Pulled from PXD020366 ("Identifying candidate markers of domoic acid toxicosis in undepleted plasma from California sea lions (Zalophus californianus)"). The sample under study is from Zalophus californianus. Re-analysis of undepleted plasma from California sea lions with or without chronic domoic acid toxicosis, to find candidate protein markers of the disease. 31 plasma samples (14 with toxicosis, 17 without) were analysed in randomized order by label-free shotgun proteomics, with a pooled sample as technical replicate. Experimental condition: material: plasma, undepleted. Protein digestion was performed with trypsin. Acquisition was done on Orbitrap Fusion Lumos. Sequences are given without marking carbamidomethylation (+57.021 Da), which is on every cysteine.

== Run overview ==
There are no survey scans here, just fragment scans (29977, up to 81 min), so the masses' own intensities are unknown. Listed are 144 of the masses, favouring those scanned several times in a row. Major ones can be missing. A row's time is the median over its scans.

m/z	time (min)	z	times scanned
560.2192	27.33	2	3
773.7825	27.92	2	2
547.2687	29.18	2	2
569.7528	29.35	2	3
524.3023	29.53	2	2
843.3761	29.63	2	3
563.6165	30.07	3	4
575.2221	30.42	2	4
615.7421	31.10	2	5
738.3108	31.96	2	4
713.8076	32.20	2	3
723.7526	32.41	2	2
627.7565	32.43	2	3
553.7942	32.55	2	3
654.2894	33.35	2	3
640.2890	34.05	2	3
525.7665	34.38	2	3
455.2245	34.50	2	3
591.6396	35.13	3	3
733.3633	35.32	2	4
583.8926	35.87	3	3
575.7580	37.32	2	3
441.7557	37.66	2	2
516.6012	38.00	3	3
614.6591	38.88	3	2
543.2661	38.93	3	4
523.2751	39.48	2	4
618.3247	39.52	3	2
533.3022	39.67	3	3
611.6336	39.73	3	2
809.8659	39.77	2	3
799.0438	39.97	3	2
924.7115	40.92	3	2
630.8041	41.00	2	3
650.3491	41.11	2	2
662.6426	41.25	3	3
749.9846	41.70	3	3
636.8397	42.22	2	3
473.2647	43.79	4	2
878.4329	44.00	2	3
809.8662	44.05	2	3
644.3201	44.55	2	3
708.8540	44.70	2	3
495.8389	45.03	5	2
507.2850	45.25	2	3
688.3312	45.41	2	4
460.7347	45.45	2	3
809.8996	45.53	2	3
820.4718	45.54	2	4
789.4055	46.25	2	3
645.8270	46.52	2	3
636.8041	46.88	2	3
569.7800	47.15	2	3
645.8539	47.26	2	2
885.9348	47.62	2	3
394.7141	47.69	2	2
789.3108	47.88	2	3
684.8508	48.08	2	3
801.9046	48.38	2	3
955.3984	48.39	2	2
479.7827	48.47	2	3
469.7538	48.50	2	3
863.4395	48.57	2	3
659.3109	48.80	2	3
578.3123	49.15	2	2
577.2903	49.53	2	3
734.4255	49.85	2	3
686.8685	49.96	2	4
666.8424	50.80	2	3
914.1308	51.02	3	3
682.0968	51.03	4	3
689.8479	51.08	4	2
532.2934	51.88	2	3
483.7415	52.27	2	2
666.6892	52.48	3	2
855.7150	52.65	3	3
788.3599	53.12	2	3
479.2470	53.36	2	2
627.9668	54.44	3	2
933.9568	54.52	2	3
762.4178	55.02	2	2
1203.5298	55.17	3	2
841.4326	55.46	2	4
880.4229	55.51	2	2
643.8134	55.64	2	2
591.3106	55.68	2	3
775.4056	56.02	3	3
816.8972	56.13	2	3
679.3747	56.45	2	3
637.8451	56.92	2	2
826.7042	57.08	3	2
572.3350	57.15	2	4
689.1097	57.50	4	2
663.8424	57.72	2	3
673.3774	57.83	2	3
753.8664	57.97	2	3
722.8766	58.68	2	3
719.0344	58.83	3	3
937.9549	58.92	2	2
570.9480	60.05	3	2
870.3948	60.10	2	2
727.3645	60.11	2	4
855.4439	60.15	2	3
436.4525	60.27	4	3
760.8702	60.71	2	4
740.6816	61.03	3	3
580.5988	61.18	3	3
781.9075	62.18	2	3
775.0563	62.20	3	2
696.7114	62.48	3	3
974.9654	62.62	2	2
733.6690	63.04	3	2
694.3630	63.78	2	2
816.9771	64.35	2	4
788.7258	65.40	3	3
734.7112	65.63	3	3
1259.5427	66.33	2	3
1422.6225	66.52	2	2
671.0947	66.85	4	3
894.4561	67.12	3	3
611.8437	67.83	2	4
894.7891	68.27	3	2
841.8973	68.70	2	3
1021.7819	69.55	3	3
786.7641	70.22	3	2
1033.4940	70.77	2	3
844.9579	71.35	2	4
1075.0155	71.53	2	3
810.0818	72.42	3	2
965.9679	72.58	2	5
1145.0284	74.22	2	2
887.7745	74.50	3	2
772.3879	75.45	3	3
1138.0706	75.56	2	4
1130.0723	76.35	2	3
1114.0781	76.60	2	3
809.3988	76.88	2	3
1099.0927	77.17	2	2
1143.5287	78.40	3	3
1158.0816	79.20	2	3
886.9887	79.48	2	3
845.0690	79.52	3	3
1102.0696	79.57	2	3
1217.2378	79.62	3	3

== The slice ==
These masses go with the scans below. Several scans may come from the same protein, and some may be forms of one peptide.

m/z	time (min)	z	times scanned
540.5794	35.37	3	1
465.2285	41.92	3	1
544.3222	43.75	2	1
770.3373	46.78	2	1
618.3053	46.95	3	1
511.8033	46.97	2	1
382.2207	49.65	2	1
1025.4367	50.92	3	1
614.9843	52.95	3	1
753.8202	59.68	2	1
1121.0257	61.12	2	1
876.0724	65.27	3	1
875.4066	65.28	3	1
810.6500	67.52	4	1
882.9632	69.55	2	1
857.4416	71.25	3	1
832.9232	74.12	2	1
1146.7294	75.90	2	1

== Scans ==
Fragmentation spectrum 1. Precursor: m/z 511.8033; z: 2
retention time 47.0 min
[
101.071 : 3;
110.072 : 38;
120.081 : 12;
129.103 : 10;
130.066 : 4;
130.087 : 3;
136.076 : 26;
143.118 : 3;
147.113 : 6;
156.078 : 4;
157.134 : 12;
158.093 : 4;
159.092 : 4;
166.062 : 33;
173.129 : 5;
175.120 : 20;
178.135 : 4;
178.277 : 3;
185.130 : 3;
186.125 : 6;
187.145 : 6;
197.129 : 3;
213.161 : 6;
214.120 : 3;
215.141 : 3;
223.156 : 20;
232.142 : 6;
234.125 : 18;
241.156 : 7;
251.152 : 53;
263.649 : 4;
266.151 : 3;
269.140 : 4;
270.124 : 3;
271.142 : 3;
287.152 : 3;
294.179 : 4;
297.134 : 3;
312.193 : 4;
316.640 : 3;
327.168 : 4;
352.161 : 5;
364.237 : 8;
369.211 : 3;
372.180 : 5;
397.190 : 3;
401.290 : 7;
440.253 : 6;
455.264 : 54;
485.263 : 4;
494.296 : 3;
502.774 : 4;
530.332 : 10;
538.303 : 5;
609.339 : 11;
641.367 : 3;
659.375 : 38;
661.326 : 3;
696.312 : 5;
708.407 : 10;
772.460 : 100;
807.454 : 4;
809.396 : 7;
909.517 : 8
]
Peak labels:
m/z 772.460: y6+
m/z 455.264: y7++
m/z 251.152: b2+
m/z 659.375: y5+
m/z 110.072: H immonium
m/z 223.156: a2+
m/z 175.120: y1+
m/z 530.332: y4+
m/z 364.237: b3+
m/z 909.517: y7+
m/z 401.290: y3+
m/z 372.180: int LEE
m/z 485.263: int LEEL
m/z 158.093: y1-NH3+
m/z 641.367: y5-H2O+
Potential peptides:
1. IHLEELIR - firm, 99%

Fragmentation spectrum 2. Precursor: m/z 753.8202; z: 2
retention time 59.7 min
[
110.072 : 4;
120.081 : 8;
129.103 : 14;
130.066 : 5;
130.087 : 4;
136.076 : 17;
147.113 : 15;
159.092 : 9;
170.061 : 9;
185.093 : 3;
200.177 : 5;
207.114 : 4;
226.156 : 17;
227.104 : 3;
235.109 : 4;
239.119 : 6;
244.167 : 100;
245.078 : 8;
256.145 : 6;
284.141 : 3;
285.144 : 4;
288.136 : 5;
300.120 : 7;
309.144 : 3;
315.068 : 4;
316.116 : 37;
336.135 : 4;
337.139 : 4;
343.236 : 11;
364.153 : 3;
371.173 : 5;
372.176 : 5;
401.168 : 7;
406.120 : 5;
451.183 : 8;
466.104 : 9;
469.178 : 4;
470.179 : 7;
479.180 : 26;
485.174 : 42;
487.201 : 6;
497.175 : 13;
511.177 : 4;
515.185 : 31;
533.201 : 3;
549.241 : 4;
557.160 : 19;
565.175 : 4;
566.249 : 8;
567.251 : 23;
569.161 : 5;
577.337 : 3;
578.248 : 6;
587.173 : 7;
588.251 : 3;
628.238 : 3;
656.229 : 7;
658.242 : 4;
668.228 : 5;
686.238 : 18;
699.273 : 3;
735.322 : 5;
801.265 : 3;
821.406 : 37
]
Peak labels: -
Potential peptides: none found

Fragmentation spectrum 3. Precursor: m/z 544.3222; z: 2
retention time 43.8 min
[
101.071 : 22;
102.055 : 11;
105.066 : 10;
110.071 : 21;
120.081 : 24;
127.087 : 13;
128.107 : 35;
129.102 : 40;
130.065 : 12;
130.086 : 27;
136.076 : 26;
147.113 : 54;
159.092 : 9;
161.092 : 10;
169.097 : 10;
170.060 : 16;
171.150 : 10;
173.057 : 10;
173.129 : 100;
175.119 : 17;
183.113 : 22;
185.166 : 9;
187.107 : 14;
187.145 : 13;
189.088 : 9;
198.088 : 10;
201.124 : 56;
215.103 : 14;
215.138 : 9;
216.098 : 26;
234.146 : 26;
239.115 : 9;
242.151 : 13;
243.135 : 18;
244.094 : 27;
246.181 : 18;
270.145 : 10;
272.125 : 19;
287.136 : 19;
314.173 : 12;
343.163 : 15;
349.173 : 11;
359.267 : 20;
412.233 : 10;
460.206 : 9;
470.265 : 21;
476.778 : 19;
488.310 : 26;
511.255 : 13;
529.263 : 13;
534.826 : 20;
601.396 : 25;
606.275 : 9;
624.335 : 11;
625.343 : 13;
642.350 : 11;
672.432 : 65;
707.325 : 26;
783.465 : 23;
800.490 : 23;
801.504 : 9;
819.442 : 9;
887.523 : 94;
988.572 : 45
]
Peak labels:
m/z 173.129: a2+
m/z 887.523: y8+
m/z 672.432: y6+
m/z 201.124: b2+
m/z 147.113: y1+
m/z 988.572: y9+
m/z 129.102: y1-H2O+
m/z 130.086: y1-NH3+
m/z 216.098: int SQ
m/z 488.310: y4+
m/z 601.396: y5+
m/z 800.490: y7+
m/z 783.465: y7-NH3+
m/z 101.071: Q immonium
m/z 183.113: b2-H2O+
m/z 359.267: y3+
m/z 287.136: int SQA
m/z 243.135: int LE
m/z 246.181: y2+
m/z 314.173: int ALE
m/z 102.055: E immonium
m/z 198.088: int SQ-H2O
m/z 270.145: b3-H2O+
m/z 161.092: int TS-CO
m/z 189.088: int TS
m/z 215.138: int LE-CO
Potential peptides:
1. VTSQALELVK - firm, 99%

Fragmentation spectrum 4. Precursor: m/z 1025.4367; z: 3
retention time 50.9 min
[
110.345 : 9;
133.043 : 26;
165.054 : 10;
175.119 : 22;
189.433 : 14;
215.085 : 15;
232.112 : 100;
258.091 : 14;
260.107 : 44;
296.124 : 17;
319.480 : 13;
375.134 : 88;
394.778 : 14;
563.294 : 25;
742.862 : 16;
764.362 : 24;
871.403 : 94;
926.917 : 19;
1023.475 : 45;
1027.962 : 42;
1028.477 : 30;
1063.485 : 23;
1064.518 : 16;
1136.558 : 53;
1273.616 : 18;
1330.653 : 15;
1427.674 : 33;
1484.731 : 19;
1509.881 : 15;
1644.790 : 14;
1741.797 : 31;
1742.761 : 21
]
Peak labels:
m/z 232.112: a2+
m/z 871.403: y16++
m/z 375.134: b3+
m/z 1136.558: y10+
m/z 1023.475: y9+
m/z 260.107: b2+
m/z 1027.962: y19++
m/z 1427.674: y13+
m/z 1741.797: y16+
m/z 133.043: a1+
m/z 563.294: y5+
m/z 764.362: y7+
m/z 1063.485: y20++
m/z 175.119: y1+
m/z 926.917: y17-H2O++
m/z 1484.731: y14+
m/z 1273.616: y11+
m/z 742.862: y14++
m/z 1330.653: y12+
m/z 258.091: int PC
Potential peptides:
1. CVDVDECAAPSEPCGPGHLCVNSPGSFR - firm, 99%

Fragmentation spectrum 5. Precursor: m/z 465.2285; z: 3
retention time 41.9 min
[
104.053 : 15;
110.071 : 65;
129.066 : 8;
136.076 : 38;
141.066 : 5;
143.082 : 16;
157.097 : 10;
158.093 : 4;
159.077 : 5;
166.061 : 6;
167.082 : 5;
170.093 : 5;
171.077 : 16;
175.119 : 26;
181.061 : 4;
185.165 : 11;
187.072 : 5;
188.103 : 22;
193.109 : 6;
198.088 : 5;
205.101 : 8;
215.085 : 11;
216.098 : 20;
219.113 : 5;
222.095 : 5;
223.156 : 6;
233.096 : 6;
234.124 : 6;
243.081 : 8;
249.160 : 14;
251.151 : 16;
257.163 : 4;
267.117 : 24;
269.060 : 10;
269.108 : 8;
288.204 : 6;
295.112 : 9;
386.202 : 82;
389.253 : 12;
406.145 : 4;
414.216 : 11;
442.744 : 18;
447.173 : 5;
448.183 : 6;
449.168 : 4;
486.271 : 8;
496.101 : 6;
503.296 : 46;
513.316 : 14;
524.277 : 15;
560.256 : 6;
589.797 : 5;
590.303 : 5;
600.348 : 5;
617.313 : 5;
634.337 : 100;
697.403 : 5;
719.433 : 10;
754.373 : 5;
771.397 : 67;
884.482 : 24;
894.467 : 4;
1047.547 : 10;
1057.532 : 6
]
Peak labels: -
Potential peptides: none found

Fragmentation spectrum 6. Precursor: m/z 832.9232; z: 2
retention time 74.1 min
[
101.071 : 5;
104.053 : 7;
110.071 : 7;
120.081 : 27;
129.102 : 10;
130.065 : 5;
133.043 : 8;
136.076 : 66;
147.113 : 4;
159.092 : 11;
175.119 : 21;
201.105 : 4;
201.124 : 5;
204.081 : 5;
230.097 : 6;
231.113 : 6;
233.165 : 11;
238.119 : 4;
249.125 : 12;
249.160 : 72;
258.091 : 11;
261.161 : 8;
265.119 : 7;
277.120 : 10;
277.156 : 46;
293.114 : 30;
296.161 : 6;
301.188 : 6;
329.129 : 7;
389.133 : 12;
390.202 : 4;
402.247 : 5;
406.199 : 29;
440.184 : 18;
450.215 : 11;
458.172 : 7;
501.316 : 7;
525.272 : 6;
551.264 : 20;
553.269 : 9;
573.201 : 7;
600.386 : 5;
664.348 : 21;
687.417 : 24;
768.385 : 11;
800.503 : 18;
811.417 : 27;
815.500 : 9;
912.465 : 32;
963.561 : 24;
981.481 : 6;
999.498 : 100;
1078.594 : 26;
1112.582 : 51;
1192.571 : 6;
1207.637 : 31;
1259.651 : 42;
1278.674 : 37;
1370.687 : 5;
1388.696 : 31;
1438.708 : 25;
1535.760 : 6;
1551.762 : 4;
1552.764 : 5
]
Peak labels:
m/z 999.498: y9+
m/z 249.160: a2+
m/z 136.076: Y immonium
m/z 1112.582: y10+
m/z 277.156: b2+
m/z 1259.651: y11+
m/z 912.465: y8+
m/z 1388.696: y12+
m/z 293.114: int YE
m/z 406.199: b3+
m/z 811.417: y7+
m/z 120.081: F immonium
m/z 664.348: y6+
m/z 175.119: y1+
m/z 551.264: y5+
m/z 440.184: int YEF
m/z 249.125: int TF
m/z 450.215: y4+
m/z 233.165: int FL-CO
m/z 277.120: int EF
m/z 553.269: b4+
m/z 261.161: int FL
m/z 265.119: int YE-CO
m/z 104.053: M immonium
m/z 525.272: a4+
m/z 231.113: int TF-H2O
m/z 981.481: y9-H2O+
m/z 1370.687: y12-H2O+
m/z 201.124: int LS
m/z 1552.764: y13+ isotope
m/z 1551.762: y13+
m/z 390.202: int EFL
Potential peptides:
1. IYEFLSTFITSGMR - firm, 99%

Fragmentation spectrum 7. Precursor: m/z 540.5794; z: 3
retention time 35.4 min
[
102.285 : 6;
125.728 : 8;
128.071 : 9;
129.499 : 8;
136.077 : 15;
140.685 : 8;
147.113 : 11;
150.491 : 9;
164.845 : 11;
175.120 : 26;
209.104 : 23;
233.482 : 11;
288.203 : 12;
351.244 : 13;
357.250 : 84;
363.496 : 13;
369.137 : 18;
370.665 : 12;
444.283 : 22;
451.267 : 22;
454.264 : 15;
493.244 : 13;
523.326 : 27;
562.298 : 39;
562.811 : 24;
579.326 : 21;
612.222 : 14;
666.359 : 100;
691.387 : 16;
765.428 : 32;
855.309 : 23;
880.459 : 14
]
Peak labels:
m/z 666.359: y5+
m/z 562.298: y4-NH3+
m/z 765.428: y6+
m/z 175.120: y1+
m/z 855.309: b7+
m/z 209.104: b2+
m/z 451.267: y3+
m/z 579.326: y4+
m/z 369.137: b3+
m/z 136.077: Y immonium
m/z 612.222: b5+
m/z 880.459: y7+
m/z 288.203: y2+
Potential peptides:
1. AHCENQDVSQYIR - firm, 99%

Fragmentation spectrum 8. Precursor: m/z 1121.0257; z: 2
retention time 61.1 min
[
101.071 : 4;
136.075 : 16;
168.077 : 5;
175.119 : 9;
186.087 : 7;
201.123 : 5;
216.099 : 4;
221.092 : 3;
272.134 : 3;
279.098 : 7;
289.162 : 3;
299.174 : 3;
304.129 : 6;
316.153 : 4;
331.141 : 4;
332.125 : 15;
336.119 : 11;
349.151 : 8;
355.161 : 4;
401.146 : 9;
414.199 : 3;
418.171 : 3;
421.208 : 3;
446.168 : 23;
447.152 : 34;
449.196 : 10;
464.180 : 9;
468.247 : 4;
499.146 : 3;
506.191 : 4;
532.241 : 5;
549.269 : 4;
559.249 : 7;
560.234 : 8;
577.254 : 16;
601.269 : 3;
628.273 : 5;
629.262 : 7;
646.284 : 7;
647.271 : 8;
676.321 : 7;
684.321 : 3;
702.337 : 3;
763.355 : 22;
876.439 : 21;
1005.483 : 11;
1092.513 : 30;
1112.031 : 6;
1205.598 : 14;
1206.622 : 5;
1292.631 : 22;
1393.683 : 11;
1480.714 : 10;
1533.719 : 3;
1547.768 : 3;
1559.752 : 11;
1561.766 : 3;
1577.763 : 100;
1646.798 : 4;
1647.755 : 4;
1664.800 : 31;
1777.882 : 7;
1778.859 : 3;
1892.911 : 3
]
Peak labels:
m/z 1577.763: y14+
m/z 447.152: b4-NH3+
m/z 1664.800: b16+
m/z 1092.513: y9+
m/z 446.168: b4-H2O+
m/z 1292.631: y11+
m/z 763.355: y6+
m/z 876.439: y7+
m/z 136.075: Y immonium
m/z 332.125: b3-NH3+
m/z 1205.598: y10+
m/z 1005.483: y8+
m/z 1393.683: y12+
m/z 336.119: int GYD
m/z 1559.752: y14-H2O+
m/z 449.196: y3+
m/z 1480.714: y13+
m/z 464.180: b4+
m/z 175.119: y1+
m/z 647.271: b6-NH3+
m/z 349.151: b3+
m/z 560.234: b5-NH3+
m/z 646.284: b6-H2O+
m/z 279.098: int YD
m/z 1777.882: y16+
m/z 186.087: b2+
m/z 676.321: y5+
m/z 559.249: b5-H2O+
m/z 1112.031: precursor-H2O++
m/z 201.123: int LS
m/z 168.077: b2-H2O+
m/z 101.071: a1+
m/z 316.153: int DLS
m/z 1646.798: b16-H2O+
m/z 331.141: b3-H2O+
m/z 272.134: y2-NH3+
m/z 289.162: y2+
m/z 221.092: int GY
m/z 1892.911: y17+
Potential peptides:
1. QGYDLSPSTSLSELSVQCNR - firm, 99%

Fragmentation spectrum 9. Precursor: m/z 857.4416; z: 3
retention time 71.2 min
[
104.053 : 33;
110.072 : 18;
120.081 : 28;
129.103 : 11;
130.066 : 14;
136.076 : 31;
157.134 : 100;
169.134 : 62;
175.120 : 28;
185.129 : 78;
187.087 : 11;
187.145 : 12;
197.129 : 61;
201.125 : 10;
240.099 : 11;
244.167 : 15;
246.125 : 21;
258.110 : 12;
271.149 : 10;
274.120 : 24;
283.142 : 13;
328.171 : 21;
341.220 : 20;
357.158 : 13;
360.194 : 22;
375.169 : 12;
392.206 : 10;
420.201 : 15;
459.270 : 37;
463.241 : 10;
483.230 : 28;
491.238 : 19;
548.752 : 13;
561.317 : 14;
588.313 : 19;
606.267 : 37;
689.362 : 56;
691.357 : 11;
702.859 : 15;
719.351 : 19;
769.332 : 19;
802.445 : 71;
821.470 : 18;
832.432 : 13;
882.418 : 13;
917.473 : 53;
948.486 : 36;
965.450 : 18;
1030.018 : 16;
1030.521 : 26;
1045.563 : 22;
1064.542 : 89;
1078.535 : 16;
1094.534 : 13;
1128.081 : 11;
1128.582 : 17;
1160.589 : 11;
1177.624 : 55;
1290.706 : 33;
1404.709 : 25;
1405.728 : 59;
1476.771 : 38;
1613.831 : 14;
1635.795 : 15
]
Peak labels:
m/z 157.134: a2+
m/z 1064.542: y9+
m/z 185.129: b2+
m/z 802.445: y7+
m/z 169.134: int PV-CO
m/z 197.129: int PV
m/z 1405.728: y12+
m/z 689.362: y6+
m/z 1177.624: y10+
m/z 917.473: y8+
m/z 1476.771: y13+
m/z 459.270: y4+
m/z 606.267: int PANHAD
m/z 948.486: y17++
m/z 104.053: M immonium
m/z 1290.706: y11+
m/z 136.076: Y immonium
m/z 175.120: y1+
m/z 120.081: F immonium
m/z 1030.521: y18++ isotope
m/z 360.194: int PVY
m/z 328.171: int MPV
m/z 491.238: int MPVY
m/z 588.313: y5+
m/z 110.072: H immonium
m/z 1128.582: y20++ isotope
m/z 1030.018: y18++
m/z 420.201: int PANH
m/z 1613.831: y14+
m/z 283.142: int PAN
m/z 1160.589: y10-NH3+
m/z 1128.081: y20++
Potential peptides:
1. AIMPVYPANHADIIFDITEGNLR - firm, 99%

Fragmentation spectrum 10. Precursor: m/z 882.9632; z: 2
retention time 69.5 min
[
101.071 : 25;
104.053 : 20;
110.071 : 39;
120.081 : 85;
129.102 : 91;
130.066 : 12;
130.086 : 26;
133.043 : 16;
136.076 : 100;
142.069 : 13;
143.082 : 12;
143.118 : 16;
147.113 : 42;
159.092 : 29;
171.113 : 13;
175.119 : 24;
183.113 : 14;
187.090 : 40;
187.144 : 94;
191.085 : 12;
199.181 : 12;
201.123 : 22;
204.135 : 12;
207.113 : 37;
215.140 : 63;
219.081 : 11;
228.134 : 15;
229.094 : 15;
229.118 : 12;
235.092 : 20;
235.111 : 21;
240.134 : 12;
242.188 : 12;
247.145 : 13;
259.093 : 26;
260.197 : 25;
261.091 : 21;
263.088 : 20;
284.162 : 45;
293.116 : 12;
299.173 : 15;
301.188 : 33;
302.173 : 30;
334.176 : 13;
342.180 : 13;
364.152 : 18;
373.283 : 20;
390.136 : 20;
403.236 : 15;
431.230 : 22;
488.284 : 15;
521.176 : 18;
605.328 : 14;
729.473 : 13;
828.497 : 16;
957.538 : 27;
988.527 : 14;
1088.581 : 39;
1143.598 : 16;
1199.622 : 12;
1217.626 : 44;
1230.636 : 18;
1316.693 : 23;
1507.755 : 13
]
Peak labels:
m/z 187.144: a2+
m/z 129.102: y1-H2O+
m/z 120.081: F immonium
m/z 215.140: b2+
m/z 284.162: b3-H2O+
m/z 1217.626: y10+
m/z 147.113: y1+
m/z 1088.581: y9+
m/z 302.173: b3+
m/z 957.538: y8+
m/z 130.086: y1-NH3+
m/z 260.197: y2+
m/z 1316.693: y11+
m/z 431.230: b4-H2O+
m/z 390.136: int EME
m/z 104.053: M immonium
m/z 373.283: y3+
m/z 828.497: y7+
m/z 342.180: int NNL
m/z 334.176: int SFV
m/z 1199.622: y10-H2O+
m/z 242.188: y2-H2O+
Potential peptides:
1. TLSFVEMENNNLLLK - firm, 99%

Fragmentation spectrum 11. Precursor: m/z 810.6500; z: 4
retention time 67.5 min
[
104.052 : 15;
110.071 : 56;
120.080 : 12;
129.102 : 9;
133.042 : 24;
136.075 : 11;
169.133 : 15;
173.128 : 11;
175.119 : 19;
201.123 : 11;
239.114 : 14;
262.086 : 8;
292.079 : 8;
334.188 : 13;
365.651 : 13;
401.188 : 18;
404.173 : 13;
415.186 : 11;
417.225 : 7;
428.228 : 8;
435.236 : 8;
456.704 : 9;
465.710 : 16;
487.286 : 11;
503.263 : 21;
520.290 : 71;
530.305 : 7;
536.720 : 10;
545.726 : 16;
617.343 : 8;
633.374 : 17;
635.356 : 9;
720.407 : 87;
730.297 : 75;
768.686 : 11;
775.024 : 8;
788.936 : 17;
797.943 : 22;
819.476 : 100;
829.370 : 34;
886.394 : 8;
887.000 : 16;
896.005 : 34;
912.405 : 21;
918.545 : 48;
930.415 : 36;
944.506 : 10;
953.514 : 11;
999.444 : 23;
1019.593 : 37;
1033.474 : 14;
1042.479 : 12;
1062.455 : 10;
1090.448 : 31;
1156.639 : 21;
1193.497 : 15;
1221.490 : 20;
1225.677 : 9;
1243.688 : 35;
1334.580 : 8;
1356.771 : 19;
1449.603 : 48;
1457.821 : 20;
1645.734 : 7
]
Peak labels:
m/z 819.476: y7+
m/z 720.407: y6+
m/z 730.297: b6+
m/z 520.290: y4+
m/z 110.071: H immonium
m/z 918.545: y8+
m/z 1449.603: b12+
m/z 1019.593: y9+
m/z 930.415: b8+
m/z 1243.688: y11+
m/z 829.370: b7+
m/z 896.005: y16++
m/z 1090.448: b9+
m/z 133.042: C(cam) immonium
m/z 797.943: y14++
m/z 912.405: b8-H2O+
m/z 503.263: y4-NH3+
m/z 1457.821: y13+
m/z 1221.490: b10+
m/z 1356.771: y12+
m/z 175.119: y1+
m/z 788.936: y14-H2O++
m/z 633.374: y5+
m/z 887.000: y16-H2O++
m/z 465.710: b8++
m/z 545.726: b9++
m/z 104.052: M immonium
m/z 1193.497: a10+
m/z 239.114: int HT
m/z 1033.474: b18-H2O++
m/z 334.188: int PVH
m/z 404.173: b3+
m/z 365.651: b6++
m/z 120.080: F immonium
m/z 1042.479: b18++
m/z 173.128: int VT-CO
m/z 953.514: y17++
m/z 201.123: int VT
m/z 415.186: b7++
m/z 536.720: b9-H2O++
m/z 1062.455: a9+
m/z 944.506: y17-H2O++
m/z 1225.677: y11-H2O+
m/z 635.356: int PVHTIS
m/z 456.704: b8-H2O++
m/z 262.086: int TC
m/z 292.079: int CM
m/z 1334.580: b11+
m/z 435.236: int PVHT
m/z 1645.734: b14+
Potential peptides:
1. SCRPNDVTCMLDPVHTISHTVVSLPTFR - firm, 99%

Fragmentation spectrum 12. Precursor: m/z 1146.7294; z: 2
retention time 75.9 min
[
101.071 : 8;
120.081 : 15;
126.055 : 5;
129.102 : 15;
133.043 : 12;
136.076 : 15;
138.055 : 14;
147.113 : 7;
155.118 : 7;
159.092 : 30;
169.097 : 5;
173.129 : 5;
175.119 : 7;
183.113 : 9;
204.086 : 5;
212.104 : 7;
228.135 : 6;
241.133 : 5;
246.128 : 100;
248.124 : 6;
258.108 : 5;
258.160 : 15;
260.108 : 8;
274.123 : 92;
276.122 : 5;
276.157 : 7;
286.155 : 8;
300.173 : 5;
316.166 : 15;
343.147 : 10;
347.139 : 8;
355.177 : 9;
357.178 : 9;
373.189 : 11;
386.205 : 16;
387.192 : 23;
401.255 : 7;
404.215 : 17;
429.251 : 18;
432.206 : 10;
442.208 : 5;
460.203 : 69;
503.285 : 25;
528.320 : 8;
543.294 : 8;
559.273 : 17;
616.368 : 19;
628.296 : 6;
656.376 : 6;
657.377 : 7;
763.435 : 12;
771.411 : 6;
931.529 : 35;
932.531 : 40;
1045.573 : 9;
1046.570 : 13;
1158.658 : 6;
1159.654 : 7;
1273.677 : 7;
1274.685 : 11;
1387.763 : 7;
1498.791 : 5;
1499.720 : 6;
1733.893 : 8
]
Peak labels: -
Potential peptides: none found
Part of the spectrum fits: CIWVSMQLDLNPAFLVQEK, 2+, precursor 1146.08. Ions: y1+ 147.113, b2+ 274.123, y2+ 276.157, y3+ 404.215, b3+ 460.203, y4+ 503.285, b4+ 559.273, y5+ 616.368, y6+ 763.435, y8+ 931.529, y9+ 1045.573, y10+ 1158.658, y11+ 1273.677

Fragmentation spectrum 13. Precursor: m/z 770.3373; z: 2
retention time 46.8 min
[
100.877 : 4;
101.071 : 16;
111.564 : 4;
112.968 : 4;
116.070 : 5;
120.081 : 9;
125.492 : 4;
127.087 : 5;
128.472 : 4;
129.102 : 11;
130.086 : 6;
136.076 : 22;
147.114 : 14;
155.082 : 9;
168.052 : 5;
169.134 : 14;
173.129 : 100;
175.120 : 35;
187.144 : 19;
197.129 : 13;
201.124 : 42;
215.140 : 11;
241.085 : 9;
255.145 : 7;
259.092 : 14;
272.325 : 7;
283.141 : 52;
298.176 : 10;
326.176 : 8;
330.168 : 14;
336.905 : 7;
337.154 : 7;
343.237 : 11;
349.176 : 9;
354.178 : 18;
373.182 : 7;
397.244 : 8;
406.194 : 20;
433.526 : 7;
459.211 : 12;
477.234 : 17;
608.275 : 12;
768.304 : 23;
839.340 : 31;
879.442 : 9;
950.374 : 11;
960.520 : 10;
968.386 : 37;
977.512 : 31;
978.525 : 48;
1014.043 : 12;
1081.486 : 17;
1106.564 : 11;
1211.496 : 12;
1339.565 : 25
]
Peak labels:
m/z 173.129: a2+
m/z 201.124: b2+
m/z 968.386: y9+
m/z 839.340: y8+
m/z 1339.565: y12+
m/z 768.304: y7+
m/z 406.194: y4+
m/z 1081.486: y10+
m/z 477.234: y5+
m/z 147.114: y1+
m/z 259.092: int EE
m/z 330.168: b3+
m/z 459.211: b4+
m/z 608.275: y6+
m/z 129.102: y1-H2O+
m/z 950.374: y9-H2O+
m/z 241.085: int EE-H2O
m/z 349.176: y3+
m/z 130.086: y1-NH3+
Potential peptides:
1. TVEEIEACMAGSDK - firm, 99%

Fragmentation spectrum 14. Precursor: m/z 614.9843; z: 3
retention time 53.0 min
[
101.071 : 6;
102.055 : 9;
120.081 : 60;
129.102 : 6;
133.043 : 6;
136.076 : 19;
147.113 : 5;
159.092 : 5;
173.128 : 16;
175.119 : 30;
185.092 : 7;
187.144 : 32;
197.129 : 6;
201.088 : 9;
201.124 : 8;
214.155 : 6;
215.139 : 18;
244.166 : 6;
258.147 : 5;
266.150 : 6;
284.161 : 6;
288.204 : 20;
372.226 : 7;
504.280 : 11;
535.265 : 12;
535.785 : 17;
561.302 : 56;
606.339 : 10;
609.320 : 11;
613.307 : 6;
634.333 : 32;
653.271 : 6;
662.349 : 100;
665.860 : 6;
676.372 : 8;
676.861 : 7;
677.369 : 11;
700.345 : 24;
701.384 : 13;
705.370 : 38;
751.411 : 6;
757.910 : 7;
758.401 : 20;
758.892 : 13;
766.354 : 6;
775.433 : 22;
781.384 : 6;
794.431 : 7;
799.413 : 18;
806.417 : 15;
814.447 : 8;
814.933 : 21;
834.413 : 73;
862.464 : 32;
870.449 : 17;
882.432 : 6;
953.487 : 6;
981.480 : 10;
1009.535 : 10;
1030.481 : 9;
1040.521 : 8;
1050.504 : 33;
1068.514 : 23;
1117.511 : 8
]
Peak labels:
m/z 662.349: y6+
m/z 834.413: b7+
m/z 120.081: F immonium
m/z 561.302: y5+
m/z 705.370: b6+
m/z 1050.504: b9-H2O+
m/z 634.333: b5+
m/z 862.464: y8+
m/z 187.144: int IT-CO
m/z 175.119: y1+
m/z 1068.514: b9+
m/z 775.433: y7+
m/z 758.401: y7-NH3+
m/z 288.204: y2+
m/z 136.076: Y immonium
m/z 215.139: int IT
m/z 173.128: int SI-CO
m/z 806.417: a7+
m/z 535.265: b4+
m/z 504.280: y4+
m/z 606.339: a5+
m/z 1009.535: y9+
m/z 981.480: b8+
m/z 201.088: int AE
m/z 102.055: E immonium
m/z 201.124: int SI
m/z 1040.521: a9+
m/z 953.487: a8+
m/z 197.129: int IT-H2O
Potential peptides:
1. RNTYVAEFSITGSELR - firm, 99%

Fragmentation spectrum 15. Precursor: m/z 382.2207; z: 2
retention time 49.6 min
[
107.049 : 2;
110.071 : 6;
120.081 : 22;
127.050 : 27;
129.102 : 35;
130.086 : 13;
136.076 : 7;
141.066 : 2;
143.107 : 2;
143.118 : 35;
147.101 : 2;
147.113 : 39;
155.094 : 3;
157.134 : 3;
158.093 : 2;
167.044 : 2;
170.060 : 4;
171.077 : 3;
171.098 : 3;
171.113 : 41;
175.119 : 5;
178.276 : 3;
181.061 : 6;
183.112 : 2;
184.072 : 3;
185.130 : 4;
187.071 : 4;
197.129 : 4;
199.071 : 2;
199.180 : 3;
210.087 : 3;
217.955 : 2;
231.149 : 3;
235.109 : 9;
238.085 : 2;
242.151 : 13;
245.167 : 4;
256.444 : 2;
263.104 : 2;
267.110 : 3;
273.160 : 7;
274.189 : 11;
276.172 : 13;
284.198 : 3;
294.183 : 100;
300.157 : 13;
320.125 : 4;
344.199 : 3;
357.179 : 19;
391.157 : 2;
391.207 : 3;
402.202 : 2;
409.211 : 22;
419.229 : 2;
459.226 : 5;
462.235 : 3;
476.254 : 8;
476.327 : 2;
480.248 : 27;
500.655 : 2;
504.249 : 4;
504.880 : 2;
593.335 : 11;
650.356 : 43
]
Peak labels:
m/z 294.183: y2+
m/z 650.356: y6+
m/z 171.113: b2+
m/z 147.113: y1+
m/z 143.118: a2+
m/z 129.102: y1-H2O+
m/z 480.248: y4+
m/z 120.081: F immonium
m/z 409.211: y3+
m/z 357.179: int GLAD
m/z 300.157: int LAD
m/z 242.151: int GLA
m/z 130.086: y1-NH3+
m/z 276.172: y2-H2O+
m/z 593.335: y5+
m/z 235.109: int DF-CO
m/z 187.071: int AD
m/z 185.130: int LA
m/z 157.134: int LA-CO
m/z 462.235: y4-H2O+
m/z 284.198: b3+
m/z 263.104: int DF
Potential peptides:
1. LGLADFK - firm, 99%

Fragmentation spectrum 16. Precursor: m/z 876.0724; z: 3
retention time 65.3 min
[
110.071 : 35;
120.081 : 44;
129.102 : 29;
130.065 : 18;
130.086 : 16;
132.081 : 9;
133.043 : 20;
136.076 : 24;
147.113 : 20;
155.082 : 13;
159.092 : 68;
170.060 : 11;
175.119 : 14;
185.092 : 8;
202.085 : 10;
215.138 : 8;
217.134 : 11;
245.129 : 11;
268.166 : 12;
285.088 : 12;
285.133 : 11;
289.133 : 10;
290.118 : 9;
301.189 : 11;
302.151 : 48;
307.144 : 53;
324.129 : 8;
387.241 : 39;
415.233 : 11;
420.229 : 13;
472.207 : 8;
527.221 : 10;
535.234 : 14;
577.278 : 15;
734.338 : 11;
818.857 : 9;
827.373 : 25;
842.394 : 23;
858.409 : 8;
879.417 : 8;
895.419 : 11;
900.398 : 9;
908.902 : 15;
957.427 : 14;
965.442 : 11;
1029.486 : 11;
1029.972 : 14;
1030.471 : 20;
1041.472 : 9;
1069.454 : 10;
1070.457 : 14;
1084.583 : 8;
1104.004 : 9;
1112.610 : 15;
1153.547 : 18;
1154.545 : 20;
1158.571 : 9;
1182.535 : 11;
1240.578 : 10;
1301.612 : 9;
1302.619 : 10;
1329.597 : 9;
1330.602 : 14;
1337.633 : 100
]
Peak labels:
m/z 159.092: W immonium
m/z 307.144: y2+
m/z 120.081: F immonium
m/z 110.071: H immonium
m/z 129.102: y1-H2O+
m/z 136.076: Y immonium
m/z 147.113: y1+
m/z 133.043: C(cam) immonium
m/z 1154.545: a9+
m/z 1153.547: y18-NH3++
m/z 130.086: y1-NH3+
m/z 535.234: b8++
m/z 1330.602: b10+ isotope
m/z 1070.457: b8+ isotope
m/z 420.229: y3+
m/z 1182.535: b9+
m/z 1069.454: b8+
m/z 1302.619: a10+ isotope
m/z 289.133: y2-H2O+
m/z 290.118: y2-NH3+
m/z 1158.571: y9+
m/z 1301.612: a10+
m/z 1329.597: b10+
m/z 324.129: int HGE
Potential peptides:
1. WDFDDRPHIFHGEYIEFLCK picked at isotope +2 - good, 90%

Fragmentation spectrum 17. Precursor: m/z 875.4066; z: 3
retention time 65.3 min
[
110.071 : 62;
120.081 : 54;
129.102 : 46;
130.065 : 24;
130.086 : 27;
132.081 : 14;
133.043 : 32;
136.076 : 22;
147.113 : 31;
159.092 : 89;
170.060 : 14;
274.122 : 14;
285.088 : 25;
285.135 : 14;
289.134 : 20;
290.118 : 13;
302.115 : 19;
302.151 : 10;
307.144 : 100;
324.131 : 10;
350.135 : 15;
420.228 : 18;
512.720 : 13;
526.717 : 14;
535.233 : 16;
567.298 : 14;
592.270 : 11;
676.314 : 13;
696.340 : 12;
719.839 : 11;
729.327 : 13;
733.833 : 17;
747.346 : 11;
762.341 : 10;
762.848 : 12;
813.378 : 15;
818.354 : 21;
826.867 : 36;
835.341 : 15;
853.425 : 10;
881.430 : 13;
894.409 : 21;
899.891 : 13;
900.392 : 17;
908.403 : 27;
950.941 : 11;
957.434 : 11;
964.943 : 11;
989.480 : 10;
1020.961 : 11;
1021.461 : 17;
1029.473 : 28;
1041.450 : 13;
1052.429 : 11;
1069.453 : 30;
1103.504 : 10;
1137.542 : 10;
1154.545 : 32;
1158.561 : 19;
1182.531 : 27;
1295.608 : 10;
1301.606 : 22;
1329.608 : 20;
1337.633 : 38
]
Peak labels:
m/z 307.144: y2+
m/z 159.092: W immonium
m/z 110.071: H immonium
m/z 120.081: F immonium
m/z 129.102: y1-H2O+
m/z 826.867: b13++
m/z 133.043: C(cam) immonium
m/z 1154.545: a9+
m/z 147.113: y1+
m/z 1069.453: b8+
m/z 1029.473: b16++
m/z 908.403: b14++
m/z 1182.531: b9+
m/z 130.086: y1-NH3+
m/z 1301.606: a10+
m/z 136.076: Y immonium
m/z 818.354: b13-NH3++
m/z 289.134: y2-H2O+
m/z 1329.608: b10+
m/z 302.115: b2+
m/z 1158.561: y9+
m/z 420.228: y3+
m/z 733.833: b11++
m/z 900.392: b14-NH3++ isotope
m/z 1021.461: b16-NH3++ isotope
m/z 535.233: b8++
m/z 813.378: y19+++
m/z 350.135: int GEY
m/z 835.341: b6+
m/z 285.135: int FH
m/z 567.298: y4+
m/z 274.122: a2+
m/z 526.717: b8-NH3++
m/z 290.118: y2-NH3+
m/z 899.891: b14-NH3++
m/z 696.340: y5+
m/z 762.848: b12++ isotope
m/z 1020.961: b16-NH3++
m/z 1052.429: b8-NH3+
m/z 964.943: b15++
m/z 762.341: b12++
m/z 324.131: int HGE
m/z 1295.608: y10+
Potential peptides:
1. WDFDDRPHIFHGEYIEFLCK - firm, 99%

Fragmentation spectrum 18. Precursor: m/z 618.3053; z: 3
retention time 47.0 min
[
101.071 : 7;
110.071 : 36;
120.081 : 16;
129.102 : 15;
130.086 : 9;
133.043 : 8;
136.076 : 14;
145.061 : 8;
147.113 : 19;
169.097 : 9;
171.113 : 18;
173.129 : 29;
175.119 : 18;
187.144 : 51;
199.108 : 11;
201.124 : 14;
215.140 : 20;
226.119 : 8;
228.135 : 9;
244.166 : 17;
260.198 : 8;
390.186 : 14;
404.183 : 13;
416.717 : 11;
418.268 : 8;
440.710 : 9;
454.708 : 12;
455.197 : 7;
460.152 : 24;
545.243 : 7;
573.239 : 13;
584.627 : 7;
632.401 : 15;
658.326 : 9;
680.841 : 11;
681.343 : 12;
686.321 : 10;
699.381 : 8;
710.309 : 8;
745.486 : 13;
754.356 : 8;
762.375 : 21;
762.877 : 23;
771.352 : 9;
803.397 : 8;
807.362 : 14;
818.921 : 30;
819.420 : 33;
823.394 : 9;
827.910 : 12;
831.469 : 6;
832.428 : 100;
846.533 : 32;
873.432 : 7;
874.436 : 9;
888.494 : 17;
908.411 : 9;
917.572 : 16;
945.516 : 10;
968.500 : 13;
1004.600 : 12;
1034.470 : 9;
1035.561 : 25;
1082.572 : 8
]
Peak labels:
m/z 832.428: y7+
m/z 187.144: y3++
m/z 110.071: H immonium
m/z 460.152: int PCSD
m/z 147.113: y1+
m/z 171.113: a2+
m/z 129.102: y1-H2O+
m/z 573.239: int PCSDL
m/z 827.910: y15++
m/z 454.708: b9++
m/z 199.108: b2+
m/z 416.717: y7++
m/z 945.516: y8+
m/z 686.321: int PCSDLL
m/z 130.086: y1-NH3+
m/z 228.135: a3+
m/z 908.411: b9+
m/z 771.352: b8+
m/z 226.119: int PGA
m/z 260.198: y2+
m/z 133.043: C(cam) immonium
m/z 1082.572: y9+
m/z 584.627: y16+++
Potential peptides:
1. TPGAVNACHIPCSDLLK - good, 90%

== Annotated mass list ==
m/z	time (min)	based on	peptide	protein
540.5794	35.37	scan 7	AHCENQDVSQYIR	LYZ
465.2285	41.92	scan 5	no label	-
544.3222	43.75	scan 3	VTSQALELVK	Phospholipid transfer protein (A0A6J2F7R4)
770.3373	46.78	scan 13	TVEEIEACMAGSDK	PEPD
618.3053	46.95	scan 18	TPGAVNACHIPCSDLLK	LYZ
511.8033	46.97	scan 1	IHLEELIR	PEPD
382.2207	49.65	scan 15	LGLADFK	LYZ
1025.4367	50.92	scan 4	CVDVDECAAPSEPCGPGHLCVNSPGSFR	FBLN1
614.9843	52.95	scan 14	RNTYVAEFSITGSELR	F13B
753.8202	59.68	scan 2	no label	-
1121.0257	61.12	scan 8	QGYDLSPSTSLSELSVQCNR	F13B
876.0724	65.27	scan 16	WDFDDRPHIFHGEYIEFLCK picked at isotope +2	F13B
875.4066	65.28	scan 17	WDFDDRPHIFHGEYIEFLCK	F13B
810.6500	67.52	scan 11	SCRPNDVTCMLDPVHTISHTVVSLPTFR	FBLN1
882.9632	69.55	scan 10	TLSFVEMENNNLLLK	F13B
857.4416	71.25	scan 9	AIMPVYPANHADIIFDITEGNLR	FBLN1
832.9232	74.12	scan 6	IYEFLSTFITSGMR	Phospholipid transfer protein (A0A6J2F7R4)
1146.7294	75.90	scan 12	no label	-

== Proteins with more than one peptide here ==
- Scans 1 and 13: 2 peptides of Xaa-Pro dipeptidase (PEPD, A0A6J2F0S3). These scans cover residues 336-343 and 471-484 of its 493 residues.
- Scans 3 and 6: 2 peptides of Phospholipid transfer protein (LOC113937301, A0A6J2F7R4). These scans cover residues 26-35 and 164-177 of its 496 residues.
- Scans 4, 9 and 11: 3 peptides of Fibulin-1 (FBLN1, A0A6J2D6K3). These scans cover residues 356-383, 582-609 and 622-644 of its 705 residues.
- Scans 7, 15 and 18: 3 peptides of lysozyme (LYZ, A0A6J2D233). These scans cover residues 33-39, 88-104 and 132-144 of its 148 residues.
- Scans 8, 10, 14, 16 and 17: 4 peptides of Coagulation factor XIII B chain isoform X1 (F13B, A0A6J2EMU4). These scans cover residues 487-506 and 582-632 of its 689 residues.